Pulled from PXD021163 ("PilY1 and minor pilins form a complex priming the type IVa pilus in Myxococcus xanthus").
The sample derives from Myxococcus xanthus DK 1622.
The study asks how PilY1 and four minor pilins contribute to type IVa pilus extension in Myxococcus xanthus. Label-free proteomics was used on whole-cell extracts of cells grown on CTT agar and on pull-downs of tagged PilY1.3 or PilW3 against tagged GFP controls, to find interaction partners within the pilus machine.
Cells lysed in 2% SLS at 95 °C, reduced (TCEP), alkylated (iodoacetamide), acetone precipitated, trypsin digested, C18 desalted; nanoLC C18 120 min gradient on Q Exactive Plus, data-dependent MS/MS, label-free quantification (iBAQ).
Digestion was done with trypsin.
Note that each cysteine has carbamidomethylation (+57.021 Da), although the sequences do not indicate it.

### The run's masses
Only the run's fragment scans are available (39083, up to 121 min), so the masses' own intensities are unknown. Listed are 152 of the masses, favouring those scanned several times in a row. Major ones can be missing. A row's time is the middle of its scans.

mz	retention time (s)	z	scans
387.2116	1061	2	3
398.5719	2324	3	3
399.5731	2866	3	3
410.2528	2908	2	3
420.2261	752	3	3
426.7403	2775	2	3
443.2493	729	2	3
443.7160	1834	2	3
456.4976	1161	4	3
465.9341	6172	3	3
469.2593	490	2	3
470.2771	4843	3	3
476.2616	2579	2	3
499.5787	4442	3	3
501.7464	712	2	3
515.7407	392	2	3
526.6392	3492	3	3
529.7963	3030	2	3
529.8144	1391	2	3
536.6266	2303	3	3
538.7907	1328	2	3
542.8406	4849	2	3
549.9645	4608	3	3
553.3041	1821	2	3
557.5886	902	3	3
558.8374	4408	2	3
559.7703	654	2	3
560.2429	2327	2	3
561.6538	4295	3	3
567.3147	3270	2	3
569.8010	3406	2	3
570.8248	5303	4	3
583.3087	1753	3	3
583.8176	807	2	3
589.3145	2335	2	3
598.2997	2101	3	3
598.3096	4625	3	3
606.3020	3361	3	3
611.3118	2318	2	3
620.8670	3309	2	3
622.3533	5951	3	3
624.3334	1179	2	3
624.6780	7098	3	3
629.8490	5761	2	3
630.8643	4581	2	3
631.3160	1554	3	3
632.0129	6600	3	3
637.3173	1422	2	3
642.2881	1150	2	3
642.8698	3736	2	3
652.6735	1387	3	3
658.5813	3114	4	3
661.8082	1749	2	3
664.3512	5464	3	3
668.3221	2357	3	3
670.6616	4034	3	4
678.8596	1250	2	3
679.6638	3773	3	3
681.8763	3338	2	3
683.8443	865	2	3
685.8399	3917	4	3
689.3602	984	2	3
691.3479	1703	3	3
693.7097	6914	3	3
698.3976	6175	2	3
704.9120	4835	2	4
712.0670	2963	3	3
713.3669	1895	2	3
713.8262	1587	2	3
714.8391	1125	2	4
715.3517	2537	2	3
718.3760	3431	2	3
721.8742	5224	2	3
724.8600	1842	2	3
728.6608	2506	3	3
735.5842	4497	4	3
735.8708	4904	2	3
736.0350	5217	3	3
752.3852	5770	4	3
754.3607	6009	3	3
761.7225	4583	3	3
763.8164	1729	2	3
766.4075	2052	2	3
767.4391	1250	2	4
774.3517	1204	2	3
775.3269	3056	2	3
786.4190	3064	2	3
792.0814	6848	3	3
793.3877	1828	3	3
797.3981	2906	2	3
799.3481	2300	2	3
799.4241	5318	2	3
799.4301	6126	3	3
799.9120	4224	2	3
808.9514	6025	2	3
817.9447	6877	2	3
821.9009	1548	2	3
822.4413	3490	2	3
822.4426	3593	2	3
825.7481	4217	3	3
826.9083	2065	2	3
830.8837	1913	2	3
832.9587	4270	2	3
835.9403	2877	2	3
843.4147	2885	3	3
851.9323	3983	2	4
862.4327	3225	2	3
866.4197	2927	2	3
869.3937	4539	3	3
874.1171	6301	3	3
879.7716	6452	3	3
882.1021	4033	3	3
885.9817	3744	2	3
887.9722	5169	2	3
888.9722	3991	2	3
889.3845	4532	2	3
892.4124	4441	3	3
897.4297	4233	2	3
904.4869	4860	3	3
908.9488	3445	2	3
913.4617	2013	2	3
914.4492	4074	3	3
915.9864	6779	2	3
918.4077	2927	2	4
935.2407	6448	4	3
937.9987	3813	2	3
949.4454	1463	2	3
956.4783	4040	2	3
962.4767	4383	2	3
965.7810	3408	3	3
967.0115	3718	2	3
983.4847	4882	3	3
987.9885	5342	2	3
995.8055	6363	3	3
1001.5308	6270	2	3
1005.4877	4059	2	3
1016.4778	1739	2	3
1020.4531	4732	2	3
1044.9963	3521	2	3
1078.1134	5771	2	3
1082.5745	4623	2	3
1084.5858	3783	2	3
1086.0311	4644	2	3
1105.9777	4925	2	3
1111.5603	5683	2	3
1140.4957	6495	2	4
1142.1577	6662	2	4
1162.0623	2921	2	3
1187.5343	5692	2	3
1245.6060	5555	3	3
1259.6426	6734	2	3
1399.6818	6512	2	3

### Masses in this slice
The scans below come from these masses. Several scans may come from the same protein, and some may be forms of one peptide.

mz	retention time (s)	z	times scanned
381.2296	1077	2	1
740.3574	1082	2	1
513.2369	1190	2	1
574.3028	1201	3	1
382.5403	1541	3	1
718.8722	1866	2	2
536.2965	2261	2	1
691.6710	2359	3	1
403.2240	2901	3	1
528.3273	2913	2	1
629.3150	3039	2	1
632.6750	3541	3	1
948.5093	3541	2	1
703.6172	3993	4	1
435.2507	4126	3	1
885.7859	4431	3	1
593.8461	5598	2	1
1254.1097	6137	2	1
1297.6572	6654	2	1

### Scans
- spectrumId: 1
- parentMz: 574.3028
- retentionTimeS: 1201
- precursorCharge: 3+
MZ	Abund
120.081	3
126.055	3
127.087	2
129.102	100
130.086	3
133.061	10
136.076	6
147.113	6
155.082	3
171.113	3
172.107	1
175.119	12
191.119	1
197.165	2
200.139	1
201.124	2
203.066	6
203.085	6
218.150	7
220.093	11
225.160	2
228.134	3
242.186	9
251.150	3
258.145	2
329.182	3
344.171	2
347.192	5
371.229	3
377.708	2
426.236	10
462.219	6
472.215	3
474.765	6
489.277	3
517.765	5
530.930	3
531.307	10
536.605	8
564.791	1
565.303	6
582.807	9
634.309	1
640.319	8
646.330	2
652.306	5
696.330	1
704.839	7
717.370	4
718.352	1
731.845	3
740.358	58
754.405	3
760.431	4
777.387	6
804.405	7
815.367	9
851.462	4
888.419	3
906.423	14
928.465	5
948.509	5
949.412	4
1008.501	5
Ranked matches:
- LKAEDRPGHADAVWR 0.99
Fragment annotation:
mz,ion
740.36,y(13)++
175.12,y(1)+
531.31,y(4)+
242.19,b(2)+
582.81,y(10)++
640.32,y(11)++
536.61,y(14)+++
704.84,y(12)++
804.41,y(14)++
1008.50,y(9)+
717.37,y(6)+
329.18,int(KAE)
731.85,y(13)-NH3++
472.22,int(AEDR)
344.17,y(2)-NH3+
225.16,b(2)-NH3+
646.33,y(5)+
696.33,y(12)-NH3++

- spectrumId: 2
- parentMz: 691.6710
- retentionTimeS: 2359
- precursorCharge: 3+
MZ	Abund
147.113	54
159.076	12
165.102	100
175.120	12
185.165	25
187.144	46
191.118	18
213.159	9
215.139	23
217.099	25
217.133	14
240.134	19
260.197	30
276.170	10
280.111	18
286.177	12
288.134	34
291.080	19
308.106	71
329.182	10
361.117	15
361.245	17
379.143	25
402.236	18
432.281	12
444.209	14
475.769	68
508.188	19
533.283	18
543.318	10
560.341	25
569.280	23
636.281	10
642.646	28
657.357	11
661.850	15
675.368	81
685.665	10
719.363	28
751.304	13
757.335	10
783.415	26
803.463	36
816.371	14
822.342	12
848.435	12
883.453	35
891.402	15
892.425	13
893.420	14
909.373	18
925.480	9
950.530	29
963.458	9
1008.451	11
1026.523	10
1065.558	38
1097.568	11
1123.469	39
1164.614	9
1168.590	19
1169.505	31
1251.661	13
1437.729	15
Ranked matches:
- FCAEKN(deam)ASVDFKDQATLK 0.99
Fragment annotation:
mz,ion
675.37,y(6)+
308.11,b(2)+
475.77,y(8)++
147.11,y(1)+
187.14,int(TL-CO)
1123.47,b(10)+
1065.56,y(9)+
803.46,y(7)+
883.45,y(16)++
260.20,y(2)+
950.53,y(8)+
719.36,y(13)++
642.65,y(17)+++
783.42,y(14)++
379.14,b(3)+
560.34,y(5)+
215.14,int(TL)
508.19,b(4)+
280.11,a(2)+
909.37,b(8)+
402.24,y(7)++
533.28,y(9)++
361.25,y(3)+
361.12,int(CAE)
661.85,y(12)++
1437.73,y(13)+
444.21,int(AEKN(deam))
1251.66,y(11)+
751.30,b(6)+
432.28,y(4)+
822.34,b(7)+
159.08,int(AS)
286.18,int(ATL)
1008.45,b(9)+
657.36,y(6)-H2O+
636.28,b(5)+
543.32,y(5)-NH3+
276.17,int(FK)
685.67,parent-H2O+++
329.18,y(6)-H2O++
757.34,b(13)++

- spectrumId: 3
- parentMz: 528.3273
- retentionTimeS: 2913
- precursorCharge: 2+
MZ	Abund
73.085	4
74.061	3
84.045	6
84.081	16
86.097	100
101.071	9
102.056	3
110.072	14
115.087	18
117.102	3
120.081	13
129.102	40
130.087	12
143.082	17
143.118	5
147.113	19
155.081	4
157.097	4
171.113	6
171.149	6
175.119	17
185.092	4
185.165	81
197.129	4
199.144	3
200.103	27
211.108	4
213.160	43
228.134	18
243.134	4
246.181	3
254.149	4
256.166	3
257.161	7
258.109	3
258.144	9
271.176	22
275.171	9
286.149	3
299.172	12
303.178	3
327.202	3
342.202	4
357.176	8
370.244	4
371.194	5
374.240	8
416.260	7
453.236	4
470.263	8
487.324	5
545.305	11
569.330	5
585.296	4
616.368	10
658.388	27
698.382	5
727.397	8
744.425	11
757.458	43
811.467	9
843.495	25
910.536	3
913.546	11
Ranked matches:
- LVVQELVQK 0.99
Fragment annotation:
mz,ion
86.10,imm. L/I
185.17,a(2)+
213.16,b(2)+
129.10,y(1)-H2O+
843.50,y(7)+
147.11,y(1)+
228.13,int(VQ)
84.08,imm. K-NH3
130.09,y(1)-NH3+
744.43,y(6)+
616.37,y(5)+
275.17,y(2)+
101.07,imm. Q
258.14,y(2)-NH3+
374.24,y(3)+
357.18,int(VQE)
470.26,int(VQEL)
727.40,y(6)-NH3+
257.16,y(2)-H2O+
84.05,imm. E-H2O
171.15,int(VV-CO)
487.32,y(4)+
569.33,b(5)+
371.19,int(QEL)
243.13,int(EL)
342.20,int(ELV)
327.20,int(VVQ)
102.06,imm. E
199.14,int(VV)
258.11,int(QE)
Probable co-eluting peptide: AAGVVLELQR, 2+, precursor 528.32. Ions: b(2)+ 143.08, y(1)+ 175.12, b(3)+ 200.10, b(4)+ 299.17, y(2)+ 303.18, y(3)+ 416.26, y(4)+ 545.31, y(5)+ 658.39, y(6)+ 757.46, y(8)+ 913.55

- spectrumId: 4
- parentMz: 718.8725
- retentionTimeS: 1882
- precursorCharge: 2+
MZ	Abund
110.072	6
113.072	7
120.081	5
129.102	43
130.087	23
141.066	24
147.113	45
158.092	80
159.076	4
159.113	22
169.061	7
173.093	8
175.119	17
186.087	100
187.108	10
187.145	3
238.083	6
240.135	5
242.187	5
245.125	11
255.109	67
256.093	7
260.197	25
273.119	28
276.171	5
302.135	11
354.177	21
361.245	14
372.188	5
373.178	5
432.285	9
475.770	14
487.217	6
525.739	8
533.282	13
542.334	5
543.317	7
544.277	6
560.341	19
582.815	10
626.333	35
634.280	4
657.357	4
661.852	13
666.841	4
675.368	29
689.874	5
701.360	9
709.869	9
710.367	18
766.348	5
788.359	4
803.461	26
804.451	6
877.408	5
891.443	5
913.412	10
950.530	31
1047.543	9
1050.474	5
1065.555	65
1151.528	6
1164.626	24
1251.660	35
Against scan 2, this peptide measures about 636.26 Da lighter. Shared peaks include that scan's y(6)+, y(7)+, y(8)+, y(8)++, y(9)+, y(9)++, y(11)+ and y(12)++. Moved by the same mass: that scan's b(7)+ to 186.09 (b(2)+ here), b(8)+ to 273.12 (b(3)+ here), b(9)+ to 372.19 (b(4)+ here), b(10)+ to 487.22 (b(5)+ here).
Ranked matches:
- NASVDFKDQATLK 0.99
Fragment annotation:
mz,ion
186.09,b(2)+
158.09,a(2)+
255.11,b(3)-H2O+
1065.56,y(9)+
147.11,y(1)+
129.10,y(1)-H2O+
1251.66,y(11)+
626.33,y(11)++
950.53,y(8)+
675.37,y(6)+
273.12,b(3)+
803.46,y(7)+
260.20,y(2)+
141.07,int(AS-H2O)
1164.63,y(10)+
130.09,y(1)-NH3+
159.11,int(SV-CO)
354.18,b(4)-H2O+
560.34,y(5)+
710.37,parent-NH3++
475.77,y(8)++
361.25,y(3)+
661.85,y(12)++
533.28,y(9)++
302.14,int(SVD)
245.13,a(3)+
187.11,int(SV)
582.82,y(10)++
709.87,parent-H2O++
1047.54,y(9)-H2O+
432.29,y(4)+
173.09,int(AT)
543.32,y(5)-NH3+
169.06,b(2)-NH3+
256.09,b(3)-NH3+
487.22,b(5)+
542.33,y(5)-H2O+
120.08,imm. F
877.41,b(8)+
373.18,b(7)-NH3++
242.19,y(2)-H2O+
276.17,int(FK)
372.19,b(4)+
657.36,y(6)-H2O+
634.28,b(6)+
159.08,int(AS)

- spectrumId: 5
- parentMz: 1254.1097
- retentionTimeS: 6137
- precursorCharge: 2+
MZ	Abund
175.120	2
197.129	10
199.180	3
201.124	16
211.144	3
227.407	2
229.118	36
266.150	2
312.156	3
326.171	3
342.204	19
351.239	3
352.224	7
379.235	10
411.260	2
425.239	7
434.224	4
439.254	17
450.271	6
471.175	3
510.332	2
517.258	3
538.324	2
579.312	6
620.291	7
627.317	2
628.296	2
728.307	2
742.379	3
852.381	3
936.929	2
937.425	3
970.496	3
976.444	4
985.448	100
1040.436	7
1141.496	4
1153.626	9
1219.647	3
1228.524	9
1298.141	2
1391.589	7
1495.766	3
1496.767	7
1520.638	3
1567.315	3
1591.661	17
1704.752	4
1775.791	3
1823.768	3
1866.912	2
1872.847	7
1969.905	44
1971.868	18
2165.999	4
Ranked matches:
- DLLPVPPAIAEYSTGMTMGESAEK 0.99
Fragment annotation:
mz,ion
985.45,y(19)++
1969.91,y(19)+
229.12,b(2)+
342.20,b(3)+
439.25,b(4)+
1591.66,y(15)+
201.12,a(2)+
197.13,int(PV)
379.24,int(PPAI)
1228.52,y(12)+
620.29,y(6)+
1391.59,y(13)+
1872.85,y(18)+
1040.44,y(10)+
450.27,int(PPAIA)
579.31,int(PPAIAE)
434.22,y(4)+
2166.00,y(21)+
976.44,y(19)-H2O++
1704.75,y(16)+
1141.50,y(11)+
852.38,y(8)+
211.14,int(LP)
1520.64,y(14)+
937.43,y(18)++ isotope
1775.79,y(17)+
266.15,int(PPA)
510.33,a(5)+
538.32,b(5)+
411.26,a(4)+
936.93,y(18)++

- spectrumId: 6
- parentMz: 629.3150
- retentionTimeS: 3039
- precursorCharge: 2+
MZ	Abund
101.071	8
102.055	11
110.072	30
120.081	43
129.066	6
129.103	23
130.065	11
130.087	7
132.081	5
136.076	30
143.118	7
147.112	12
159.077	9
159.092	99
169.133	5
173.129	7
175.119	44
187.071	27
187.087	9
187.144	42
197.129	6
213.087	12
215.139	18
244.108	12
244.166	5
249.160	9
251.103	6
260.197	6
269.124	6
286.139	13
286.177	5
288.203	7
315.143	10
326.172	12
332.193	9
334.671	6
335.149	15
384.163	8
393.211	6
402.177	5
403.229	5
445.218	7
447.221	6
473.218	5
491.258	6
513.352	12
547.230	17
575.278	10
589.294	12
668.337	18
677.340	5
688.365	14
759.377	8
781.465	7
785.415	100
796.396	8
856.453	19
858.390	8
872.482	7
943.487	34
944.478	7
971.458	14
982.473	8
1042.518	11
Ranked matches:
- AGWSAPVGEIDR 0.99
Fragment annotation:
mz,ion
785.42,y(7)+
159.09,imm. W
175.12,y(1)+
943.49,y(9)+
856.45,y(8)+
688.37,y(6)+
286.14,int(VGE)
589.29,y(5)+
102.06,imm. E
315.14,b(3)+
384.16,b(4)-H2O+
101.07,a(2)+
445.22,a(5)+
129.07,b(2)+
393.21,y(7)++
402.18,b(4)+
403.23,y(3)+
473.22,b(5)+

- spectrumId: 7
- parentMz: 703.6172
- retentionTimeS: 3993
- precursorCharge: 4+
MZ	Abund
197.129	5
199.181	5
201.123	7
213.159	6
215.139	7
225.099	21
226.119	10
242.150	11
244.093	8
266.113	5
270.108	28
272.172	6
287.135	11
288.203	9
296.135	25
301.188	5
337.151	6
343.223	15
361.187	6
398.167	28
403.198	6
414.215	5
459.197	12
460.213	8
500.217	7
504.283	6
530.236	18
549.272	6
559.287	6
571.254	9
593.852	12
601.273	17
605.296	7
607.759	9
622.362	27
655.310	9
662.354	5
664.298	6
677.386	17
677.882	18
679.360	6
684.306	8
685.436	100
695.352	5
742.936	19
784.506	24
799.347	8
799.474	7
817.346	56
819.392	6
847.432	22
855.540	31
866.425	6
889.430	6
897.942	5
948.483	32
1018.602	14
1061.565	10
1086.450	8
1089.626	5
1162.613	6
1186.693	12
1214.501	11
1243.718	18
Ranked matches:
- SHAYAATDPGDQLLQGPAYAVPTALKR 0.99
Fragment annotation:
mz,ion
685.44,y(6)+
817.35,b(8)+
855.54,y(8)+
270.11,int(DPG)
398.17,int(PGDQ)
622.36,y(12)++
296.14,b(3)+
784.51,y(7)+
225.10,b(2)+
742.94,y(14)++
677.88,y(13)-NH3++
530.24,b(5)+
1243.72,y(12)+
677.39,y(13)-H2O++
601.27,b(6)+
343.22,y(6)++
1018.60,y(9)+
1186.69,y(11)+
459.20,b(4)+
593.85,y(11)++
1214.50,b(12)+
242.15,int(QL)
226.12,int(GPA)
607.76,b(12)++
1086.45,b(11)+
244.09,int(DQ)
684.31,b(7)-H2O+
799.35,b(8)-H2O+
799.47,y(15)++
664.30,b(13)++
403.20,int(PAYA)
197.13,int(VP)

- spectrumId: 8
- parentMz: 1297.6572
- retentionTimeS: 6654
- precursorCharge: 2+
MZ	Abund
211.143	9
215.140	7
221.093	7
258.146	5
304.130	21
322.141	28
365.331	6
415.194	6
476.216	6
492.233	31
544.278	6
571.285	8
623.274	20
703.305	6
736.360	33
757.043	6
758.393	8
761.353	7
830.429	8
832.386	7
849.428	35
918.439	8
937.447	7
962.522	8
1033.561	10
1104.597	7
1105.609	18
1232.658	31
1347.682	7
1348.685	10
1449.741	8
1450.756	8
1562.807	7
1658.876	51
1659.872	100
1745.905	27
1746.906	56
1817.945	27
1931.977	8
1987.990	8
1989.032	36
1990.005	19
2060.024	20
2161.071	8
Ranked matches:
- YGTITAGNASPLTDGAAALLLMSEEK 0.99
Fragment annotation:
mz,ion
1659.87,y(16)+ isotope
1746.91,b(19)+ isotope
1658.88,y(16)+
849.43,y(7)+
736.36,y(6)+
492.23,y(4)+
1232.66,y(12)+
322.14,b(3)+
1745.91,b(19)+
304.13,b(3)-H2O+
623.27,y(5)+
1033.56,y(9)+
1348.69,y(13)+ isotope
211.14,int(PL)
918.44,b(10)-H2O+
1987.99,y(20)+
962.52,y(8)+
215.14,int(TI)
761.35,b(8)-NH3+
1347.68,y(13)+
1104.60,y(10)+
221.09,b(2)+
832.39,b(9)-NH3+
258.15,y(2)-H2O+

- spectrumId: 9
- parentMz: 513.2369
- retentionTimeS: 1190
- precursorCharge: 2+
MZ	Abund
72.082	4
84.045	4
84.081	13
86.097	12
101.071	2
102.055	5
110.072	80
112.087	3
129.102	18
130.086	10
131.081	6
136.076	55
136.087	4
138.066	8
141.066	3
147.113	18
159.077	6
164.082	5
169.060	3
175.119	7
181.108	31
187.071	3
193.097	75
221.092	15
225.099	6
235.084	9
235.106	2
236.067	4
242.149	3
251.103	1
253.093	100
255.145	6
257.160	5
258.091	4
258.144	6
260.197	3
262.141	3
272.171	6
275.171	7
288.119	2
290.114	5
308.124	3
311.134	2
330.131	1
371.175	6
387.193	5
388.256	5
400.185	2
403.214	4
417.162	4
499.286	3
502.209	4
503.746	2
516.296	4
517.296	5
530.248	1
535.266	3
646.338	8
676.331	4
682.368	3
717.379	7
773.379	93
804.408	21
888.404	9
Ranked matches:
- HDPCIMPR 0.99
Fragment annotation:
mz,ion
253.09,b(2)+
773.38,y(6)+
110.07,imm. H
86.10,imm. L/I
235.08,b(2)-H2O+
888.40,y(7)+
175.12,y(1)+
371.18,int(PCI)
255.15,y(2)-NH3+
272.17,y(2)+
225.10,a(2)+
387.19,y(6)++
676.33,y(5)+
516.30,y(4)+
403.21,y(3)+
258.09,int(PC)
112.09,imm. R-NH3
Probable co-eluting peptide: GYSAEELQK, 2+, precursor 512.75. Ions: y(1)+ 147.11, b(2)+ 221.09, y(2)+ 275.17, b(3)+ 308.12, y(3)+ 388.26, y(4)+ 517.30, y(5)+ 646.34, y(6)+ 717.38, y(7)+ 804.41

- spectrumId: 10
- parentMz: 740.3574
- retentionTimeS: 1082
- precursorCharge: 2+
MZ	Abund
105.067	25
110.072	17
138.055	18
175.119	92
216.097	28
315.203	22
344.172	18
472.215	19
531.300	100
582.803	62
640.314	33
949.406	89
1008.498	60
Relative to scan 1, this peptide measures about 241.19 Da lighter. Recurring here: that scan's y(1)+, y(4)+, y(9)+, y(10)++ and y(11)++.
Ranked matches:
- AEDRPGHADAVWR 0.90
Fragment annotation:
mz,ion
531.30,y(4)+
175.12,y(1)+
949.41,b(9)+
582.80,y(10)++
1008.50,y(9)+
640.31,y(11)++
472.22,b(4)+
344.17,y(2)-NH3+
110.07,imm. H

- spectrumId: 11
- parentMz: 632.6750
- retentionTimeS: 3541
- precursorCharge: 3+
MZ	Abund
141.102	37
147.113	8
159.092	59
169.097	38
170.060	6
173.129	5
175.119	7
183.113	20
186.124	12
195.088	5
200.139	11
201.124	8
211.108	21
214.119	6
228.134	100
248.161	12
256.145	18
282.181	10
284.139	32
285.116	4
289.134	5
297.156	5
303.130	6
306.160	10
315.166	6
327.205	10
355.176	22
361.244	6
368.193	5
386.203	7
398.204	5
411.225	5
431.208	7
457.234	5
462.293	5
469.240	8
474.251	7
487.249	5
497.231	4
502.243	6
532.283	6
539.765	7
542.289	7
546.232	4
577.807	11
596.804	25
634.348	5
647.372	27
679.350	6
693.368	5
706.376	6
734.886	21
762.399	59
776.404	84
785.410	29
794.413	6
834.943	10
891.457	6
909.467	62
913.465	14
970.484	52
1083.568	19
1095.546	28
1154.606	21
Ranked matches:
- LNVTGGSIAIGHPFGATGAR 0.99
Fragment annotation:
mz,ion
228.13,b(2)+
776.40,y(8)+
970.48,y(10)+
785.41,y(17)++
1154.61,y(12)+
734.89,y(16)++
211.11,b(2)-NH3+
183.11,int(VT-H2O)
1083.57,y(11)+
913.47,y(9)+
186.12,int(NV-CO)
577.81,y(12)++
200.14,a(2)+
327.21,b(3)+
834.94,y(18)++
201.12,int(VT)
175.12,y(1)+
542.29,b(6)+
679.35,y(7)+
303.13,int(TGGS)
532.28,y(6)+
706.38,y(15)++
315.17,int(NVT)
214.12,int(NV)
411.23,b(4)-NH3+
195.09,int(GH)
173.13,int(VT-CO)
297.16,int(NVT-H2O)
634.35,y(13)++
457.23,y(9)++

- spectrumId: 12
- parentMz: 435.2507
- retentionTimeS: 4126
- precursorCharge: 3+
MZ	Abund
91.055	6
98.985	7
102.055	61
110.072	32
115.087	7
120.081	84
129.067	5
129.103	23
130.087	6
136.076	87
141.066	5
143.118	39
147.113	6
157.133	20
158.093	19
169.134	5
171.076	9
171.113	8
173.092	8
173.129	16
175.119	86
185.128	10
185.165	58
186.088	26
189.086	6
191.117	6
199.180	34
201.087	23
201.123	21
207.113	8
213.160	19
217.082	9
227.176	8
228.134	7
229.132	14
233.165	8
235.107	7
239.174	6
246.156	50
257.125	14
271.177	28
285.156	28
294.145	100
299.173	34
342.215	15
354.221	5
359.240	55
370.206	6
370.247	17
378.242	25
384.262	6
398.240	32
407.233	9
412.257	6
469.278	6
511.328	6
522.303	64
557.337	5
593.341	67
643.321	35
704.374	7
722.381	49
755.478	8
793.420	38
Ranked matches:
- VIGGAIAEAYLAR 0.99
Fragment annotation:
mz,ion
136.08,imm. Y
175.12,y(1)+
593.34,y(5)+
522.30,y(4)+
102.06,imm. E
185.17,a(2)+
359.24,y(3)+
246.16,y(2)+
722.38,y(6)+
143.12,int(IG-CO)
793.42,y(7)+
299.17,int(IGGA)
398.24,b(5)+
186.09,int(GGA)
201.09,int(AE)
157.13,int(AI-CO)
158.09,y(1)-NH3+
213.16,b(2)+
370.25,a(5)+
342.22,y(3)-NH3+
229.13,y(2)-NH3+
185.13,int(AI)
171.11,int(IG)
207.11,int(AY-CO)
173.09,int(AE-CO)
235.11,int(AY)
704.37,y(6)-H2O+
228.13,int(IGG)
511.33,b(6)+
129.07,int(GA)

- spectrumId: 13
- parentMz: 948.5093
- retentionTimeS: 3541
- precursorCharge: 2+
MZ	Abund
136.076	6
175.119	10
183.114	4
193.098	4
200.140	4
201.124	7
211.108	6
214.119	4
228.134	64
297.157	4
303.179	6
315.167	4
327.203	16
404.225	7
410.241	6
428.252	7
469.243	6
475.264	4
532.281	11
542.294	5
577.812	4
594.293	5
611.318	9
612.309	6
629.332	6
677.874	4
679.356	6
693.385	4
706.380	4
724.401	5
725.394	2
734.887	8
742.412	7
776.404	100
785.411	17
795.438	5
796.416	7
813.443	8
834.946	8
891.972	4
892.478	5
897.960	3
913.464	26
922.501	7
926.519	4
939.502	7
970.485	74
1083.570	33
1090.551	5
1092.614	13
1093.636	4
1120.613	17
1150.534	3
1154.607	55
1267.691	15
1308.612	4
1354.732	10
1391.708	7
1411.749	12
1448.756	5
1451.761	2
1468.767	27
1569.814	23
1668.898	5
The same neutral mass as scan 11, in a different charge state and at about the same time. Shared peaks include that scan's y(10)+, y(11)+, y(12)+, y(12)++, y(15)++, y(16)++, y(17)++ and y(18)++.
Ranked matches:
- LNVTGGSIAIGHPFGATGAR 0.99
Fragment annotation:
mz,ion
776.40,y(8)+
970.49,y(10)+
228.13,b(2)+
1154.61,y(12)+
1083.57,y(11)+
1468.77,y(16)+
913.46,y(9)+
1569.81,y(17)+
785.41,y(17)++
1120.61,b(12)+
327.20,b(3)+
1267.69,y(13)+
1092.61,a(12)+
1411.75,y(15)+
532.28,y(6)+
1354.73,y(14)+
175.12,y(1)+
611.32,b(7)-H2O+
813.44,b(9)+
734.89,y(16)++
834.95,y(18)++
428.25,b(4)+
796.42,b(9)-NH3+
404.23,y(4)+
939.50,parent-H2O++
201.12,int(VT)
742.41,b(8)+
211.11,b(2)-NH3+
679.36,y(7)+
629.33,b(7)+
303.18,y(3)+
410.24,b(4)-H2O+
892.48,y(19)++ isotope
724.40,b(8)-H2O+
542.29,b(6)+
795.44,b(9)-H2O+
1668.90,y(18)+
315.17,int(NVT)
183.11,int(VT-H2O)
891.97,y(19)++
677.87,y(14)++
706.38,y(15)++
577.81,y(12)++
200.14,a(2)+
297.16,int(NVT-H2O)
475.26,y(5)+
214.12,int(NV)

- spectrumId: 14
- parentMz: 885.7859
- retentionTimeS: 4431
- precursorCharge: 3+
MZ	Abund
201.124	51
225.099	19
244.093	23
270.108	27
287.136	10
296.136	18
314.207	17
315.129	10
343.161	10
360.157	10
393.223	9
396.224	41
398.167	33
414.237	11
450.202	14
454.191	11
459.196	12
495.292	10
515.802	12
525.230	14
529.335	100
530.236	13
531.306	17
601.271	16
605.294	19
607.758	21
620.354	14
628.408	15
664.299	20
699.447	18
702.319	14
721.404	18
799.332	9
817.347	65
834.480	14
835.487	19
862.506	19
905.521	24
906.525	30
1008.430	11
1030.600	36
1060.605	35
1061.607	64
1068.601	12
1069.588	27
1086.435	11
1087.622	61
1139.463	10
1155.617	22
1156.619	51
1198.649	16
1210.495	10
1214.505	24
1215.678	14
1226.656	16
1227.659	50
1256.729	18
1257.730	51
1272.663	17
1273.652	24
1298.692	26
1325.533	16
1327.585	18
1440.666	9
Compared with scan 7, this peptide measures about 156.10 Da lighter. Recurring here: scan 7's b(4)+, b(5)+, b(6)+, b(8)+, b(11)+, b(12)+, b(12)++ and b(13)++. Shifted by that mass: that scan's y(6)+ to 529.34 (y(5)+ here), y(7)+ to 628.41 (y(6)+ here), y(8)+ to 699.45 (y(7)+ here), y(9)+ to 862.51 (y(8)+ here), y(11)+ to 1030.60 (y(10)+ here).
Ranked matches:
- SHAYAATDPGDQLLQGPAYAVPTALK 0.99
Fragment annotation:
mz,ion
529.34,y(5)+
817.35,b(8)+
1087.62,y(11)+
396.22,int(LQGP)
1030.60,y(10)+
398.17,int(PGDQ)
270.11,int(DPG)
1069.59,y(11)-H2O+
1214.51,b(12)+
244.09,int(DQ)
607.76,b(12)++
664.30,b(13)++
225.10,b(2)+
862.51,y(8)+
1327.59,b(13)+
699.45,y(7)+
296.14,b(3)+
314.21,y(3)-NH3+
1198.65,y(12)-NH3+
601.27,b(6)+
628.41,y(6)+
1215.68,y(12)+
702.32,b(7)+
530.24,b(5)+
459.20,b(4)+
515.80,y(10)++
1086.44,b(11)+
1440.67,b(14)+
799.33,b(8)-H2O+
Probable co-eluting peptide: EVDQAASYALTGAVFAR, 2+, precursor 884.95. Ions: y(3)+ 393.22, y(6)+ 620.35, y(7)+ 721.40, y(8)+ 834.48, y(9)+ 905.52, y(11)+ 1155.62, y(12)+ 1226.66

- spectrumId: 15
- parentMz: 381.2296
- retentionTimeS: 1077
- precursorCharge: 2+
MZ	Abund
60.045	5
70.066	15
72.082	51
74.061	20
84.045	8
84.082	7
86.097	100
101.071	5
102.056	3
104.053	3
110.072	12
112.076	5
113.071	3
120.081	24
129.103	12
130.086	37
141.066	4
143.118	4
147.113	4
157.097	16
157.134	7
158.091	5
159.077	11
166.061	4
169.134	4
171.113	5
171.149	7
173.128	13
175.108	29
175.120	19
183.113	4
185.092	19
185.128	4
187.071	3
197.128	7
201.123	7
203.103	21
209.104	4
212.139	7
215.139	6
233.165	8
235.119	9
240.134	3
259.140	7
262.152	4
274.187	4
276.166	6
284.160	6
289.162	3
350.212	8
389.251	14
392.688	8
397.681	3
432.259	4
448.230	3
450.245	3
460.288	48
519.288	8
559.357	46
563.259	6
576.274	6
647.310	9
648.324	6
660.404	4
Ranked matches:
- TTVALTR 0.99
Fragment annotation:
mz,ion
86.10,imm. L/I
72.08,imm. V
460.29,y(4)+
559.36,y(5)+
175.11,a(2)+
203.10,b(2)+
74.06,a(1)+
175.12,y(1)+
185.09,b(2)-H2O+
389.25,y(3)+
173.13,int(TV-CO)
259.14,y(2)-NH3+
201.12,int(TV)
197.13,int(LT-H2O)
157.13,int(AL-CO)
215.14,int(LT)
276.17,y(2)+
284.16,b(3)-H2O+
171.11,int(VA)
158.09,y(1)-NH3+
660.40,y(6)+
185.13,int(AL)
183.11,int(TV-H2O)
143.12,int(VA-CO)

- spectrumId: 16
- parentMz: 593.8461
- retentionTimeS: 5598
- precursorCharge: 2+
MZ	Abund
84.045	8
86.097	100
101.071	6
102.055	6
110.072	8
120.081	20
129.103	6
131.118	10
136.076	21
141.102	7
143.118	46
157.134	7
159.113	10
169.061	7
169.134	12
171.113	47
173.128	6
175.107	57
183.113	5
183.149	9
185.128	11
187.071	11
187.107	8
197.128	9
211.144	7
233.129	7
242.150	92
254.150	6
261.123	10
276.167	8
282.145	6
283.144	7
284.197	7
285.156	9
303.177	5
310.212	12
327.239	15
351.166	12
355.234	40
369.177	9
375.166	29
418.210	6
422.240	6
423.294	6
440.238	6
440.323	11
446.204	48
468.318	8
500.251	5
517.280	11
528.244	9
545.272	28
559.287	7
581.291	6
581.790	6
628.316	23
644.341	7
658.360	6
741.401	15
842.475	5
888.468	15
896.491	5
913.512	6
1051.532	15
Ranked matches:
- GIALLPYNAVVG 0.99
Fragment annotation:
mz,ion
86.10,imm. L/I
242.15,b(3)+
175.11,y(2)+
446.20,int(PYNA)
171.11,b(2)+
143.12,a(2)+
355.23,b(4)+
375.17,int(PYN)
545.27,int(PYNAV)
136.08,imm. Y
327.24,a(4)+
440.32,a(5)+
185.13,int(IA)
261.12,int(PY)
183.15,int(LP-CO)
285.16,int(NAV)
468.32,b(5)+
211.14,int(LP)
233.13,int(PY-CO)
157.13,int(IA-CO)
644.34,int(PYNAVV)
913.51,b(9)+
842.48,b(8)+
896.49,b(9)-NH3+
Probable co-eluting peptide: EGLSVLQYFISTHGAR, 3+, precursor 593.31. Ions: b(2)+ 187.07, y(3)+ 303.18, y(4)+ 440.24, y(6)+ 628.32, y(7)+ 741.40, y(8)+ 888.47, y(9)+ 1051.53

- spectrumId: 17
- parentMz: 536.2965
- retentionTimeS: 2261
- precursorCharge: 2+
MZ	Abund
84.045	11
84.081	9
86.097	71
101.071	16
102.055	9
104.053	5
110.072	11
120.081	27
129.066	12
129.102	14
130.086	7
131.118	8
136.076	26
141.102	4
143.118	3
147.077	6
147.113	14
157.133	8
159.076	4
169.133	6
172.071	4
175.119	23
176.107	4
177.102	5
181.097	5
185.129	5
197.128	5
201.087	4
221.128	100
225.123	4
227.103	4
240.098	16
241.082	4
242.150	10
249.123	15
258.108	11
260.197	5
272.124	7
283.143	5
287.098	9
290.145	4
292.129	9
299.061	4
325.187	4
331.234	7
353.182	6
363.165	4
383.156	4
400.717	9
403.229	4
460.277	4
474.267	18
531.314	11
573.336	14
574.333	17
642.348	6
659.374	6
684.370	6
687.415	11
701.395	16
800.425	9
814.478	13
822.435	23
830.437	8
Ranked matches:
- EQIQVALDR 0.90
Fragment annotation:
mz,ion
86.10,imm. L/I
175.12,y(1)+
474.27,y(4)+
240.10,b(2)-H2O+
101.07,imm. Q
701.40,y(6)+
573.34,y(5)+
814.48,y(7)+
84.05,imm. E-H2O
258.11,b(2)+
102.06,a(1)+
353.18,b(3)-H2O+
684.37,y(6)-NH3+
290.15,y(2)+
403.23,y(3)+
241.08,b(2)-NH3+
Probable co-eluting peptide: TFYQAEALK, 2+, precursor 535.78. Ions: y(1)+ 147.11, b(2)+ 249.12, y(2)+ 260.20, y(3)+ 331.23, y(4)+ 460.28, y(5)+ 531.31, y(6)+ 659.37, y(7)+ 822.44

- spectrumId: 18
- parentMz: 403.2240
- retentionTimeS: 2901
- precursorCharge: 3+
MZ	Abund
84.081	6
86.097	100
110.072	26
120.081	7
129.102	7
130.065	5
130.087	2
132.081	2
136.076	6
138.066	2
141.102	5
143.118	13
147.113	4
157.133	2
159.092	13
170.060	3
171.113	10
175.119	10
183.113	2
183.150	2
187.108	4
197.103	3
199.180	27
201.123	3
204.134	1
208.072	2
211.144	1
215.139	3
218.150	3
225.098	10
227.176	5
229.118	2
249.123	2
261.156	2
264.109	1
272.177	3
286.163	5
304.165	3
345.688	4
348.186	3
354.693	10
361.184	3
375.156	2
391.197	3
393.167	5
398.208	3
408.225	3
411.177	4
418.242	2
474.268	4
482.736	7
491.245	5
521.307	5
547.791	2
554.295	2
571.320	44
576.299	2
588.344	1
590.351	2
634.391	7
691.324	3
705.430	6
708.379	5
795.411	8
Ranked matches:
- LLWSHPLGER 0.99
Fragment annotation:
mz,ion
86.10,imm. L/I
571.32,y(5)+
199.18,a(2)+
110.07,imm. H
143.12,int(LG-CO)
159.09,imm. W
354.69,y(6)++
175.12,y(1)+
225.10,int(SH)
171.11,int(LG)
795.41,y(7)+
482.74,y(8)-NH3++
491.25,y(8)++
393.17,int(WSH-H2O)
286.16,y(5)++
227.18,b(2)+
708.38,y(6)+
345.69,y(6)-H2O++
474.27,y(4)+
411.18,int(WSH)
398.21,y(7)++
361.18,y(3)+
197.10,int(SH-CO)
304.17,y(2)+
547.79,y(9)++
183.15,int(PL-CO)
554.30,y(5)-NH3+
211.14,int(PL)

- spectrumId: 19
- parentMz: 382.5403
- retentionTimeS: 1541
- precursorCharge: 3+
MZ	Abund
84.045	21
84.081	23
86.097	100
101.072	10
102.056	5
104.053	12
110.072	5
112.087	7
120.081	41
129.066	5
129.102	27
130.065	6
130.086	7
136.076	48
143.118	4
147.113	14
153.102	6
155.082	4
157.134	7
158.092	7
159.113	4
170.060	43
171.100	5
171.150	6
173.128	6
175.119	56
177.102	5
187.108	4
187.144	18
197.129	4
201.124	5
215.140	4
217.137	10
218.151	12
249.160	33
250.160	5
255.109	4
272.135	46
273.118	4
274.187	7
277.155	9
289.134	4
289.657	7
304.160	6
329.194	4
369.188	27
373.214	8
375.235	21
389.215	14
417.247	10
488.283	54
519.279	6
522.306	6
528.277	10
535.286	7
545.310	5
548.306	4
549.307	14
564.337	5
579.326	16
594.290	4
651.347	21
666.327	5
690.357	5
Ranked matches:
- RDPPTGFTVR 0.99
Fragment annotation:
mz,ion
175.12,y(1)+
272.14,b(2)+
120.08,imm. F
369.19,b(3)+
375.24,y(3)+
579.33,y(5)+
389.22,y(7)++
112.09,imm. R-NH3
158.09,y(1)-NH3+
274.19,y(2)+
522.31,y(4)+
255.11,b(2)-NH3+

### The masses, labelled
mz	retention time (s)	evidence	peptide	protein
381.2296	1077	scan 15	TTVALTR	PQQ enzyme repeat domain protein (Q1D5X3)
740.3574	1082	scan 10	AEDRPGHADAVWR	aroC
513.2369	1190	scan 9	HDPCIMPR	aroC
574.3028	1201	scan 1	LKAEDRPGHADAVWR	aroC
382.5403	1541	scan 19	RDPPTGFTVR	PQQ enzyme repeat domain protein (Q1D5X3)
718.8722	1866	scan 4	NASVDFKDQATLK	rpsR
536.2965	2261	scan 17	EQIQVALDR	aroC
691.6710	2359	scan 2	FCAEKN(deam)ASVDFKDQATLK	rpsR
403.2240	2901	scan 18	LLWSHPLGER	PQQ enzyme repeat domain protein (Q1D5X3)
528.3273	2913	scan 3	LVVQELVQK	Fatty oxidation complex, beta subunit (Q1D1F1)
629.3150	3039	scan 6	AGWSAPVGEIDR	Fatty oxidation complex, beta subunit (Q1D1F1)
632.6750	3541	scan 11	LNVTGGSIAIGHPFGATGAR	Fatty oxidation complex, beta subunit (Q1D1F1)
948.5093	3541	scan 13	LNVTGGSIAIGHPFGATGAR	Fatty oxidation complex, beta subunit (Q1D1F1)
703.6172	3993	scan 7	SHAYAATDPGDQLLQGPAYAVPTALKR	Fatty oxidation complex, beta subunit (Q1D1F1)
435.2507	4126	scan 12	VIGGAIAEAYLAR	aroC
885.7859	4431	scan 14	SHAYAATDPGDQLLQGPAYAVPTALK	Fatty oxidation complex, beta subunit (Q1D1F1)
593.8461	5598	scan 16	GIALLPYNAVVG	rpsR
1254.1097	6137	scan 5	DLLPVPPAIAEYSTGMTMGESAEK	Fatty oxidation complex, beta subunit (Q1D1F1)
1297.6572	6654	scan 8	YGTITAGNASPLTDGAAALLLMSEEK	Fatty oxidation complex, beta subunit (Q1D1F1)

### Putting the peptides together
- Scans 1, 9, 10, 12 and 17: 5 peptides of Chorismate synthase (aroC, Q1D6K7). These scans cover residues 37-45, 96-110, 133-145 and 305-312 of its 339 residues.
- Scans 2, 4 and 16: 3 peptides of Small ribosomal subunit protein bS18 (rpsR, Q1D290). These scans cover residues 69-86 and 120-131 of its 131 residues.
- Scans 3, 5, 6, 7, 8, 11, 13 and 14: 7 peptides of Fatty oxidation complex, beta subunit (MXAN_5372, Q1D1F1). These scans cover residues 40-48, 164-187, 262-287, 301-327, 364-375 and 378-397 of its 433 residues.
- Scans 15, 18 and 19: 3 peptides of PQQ enzyme repeat domain protein (MXAN_3768, Q1D5X3). These scans cover residues 79-85, 184-193 and 308-317 of its 387 residues.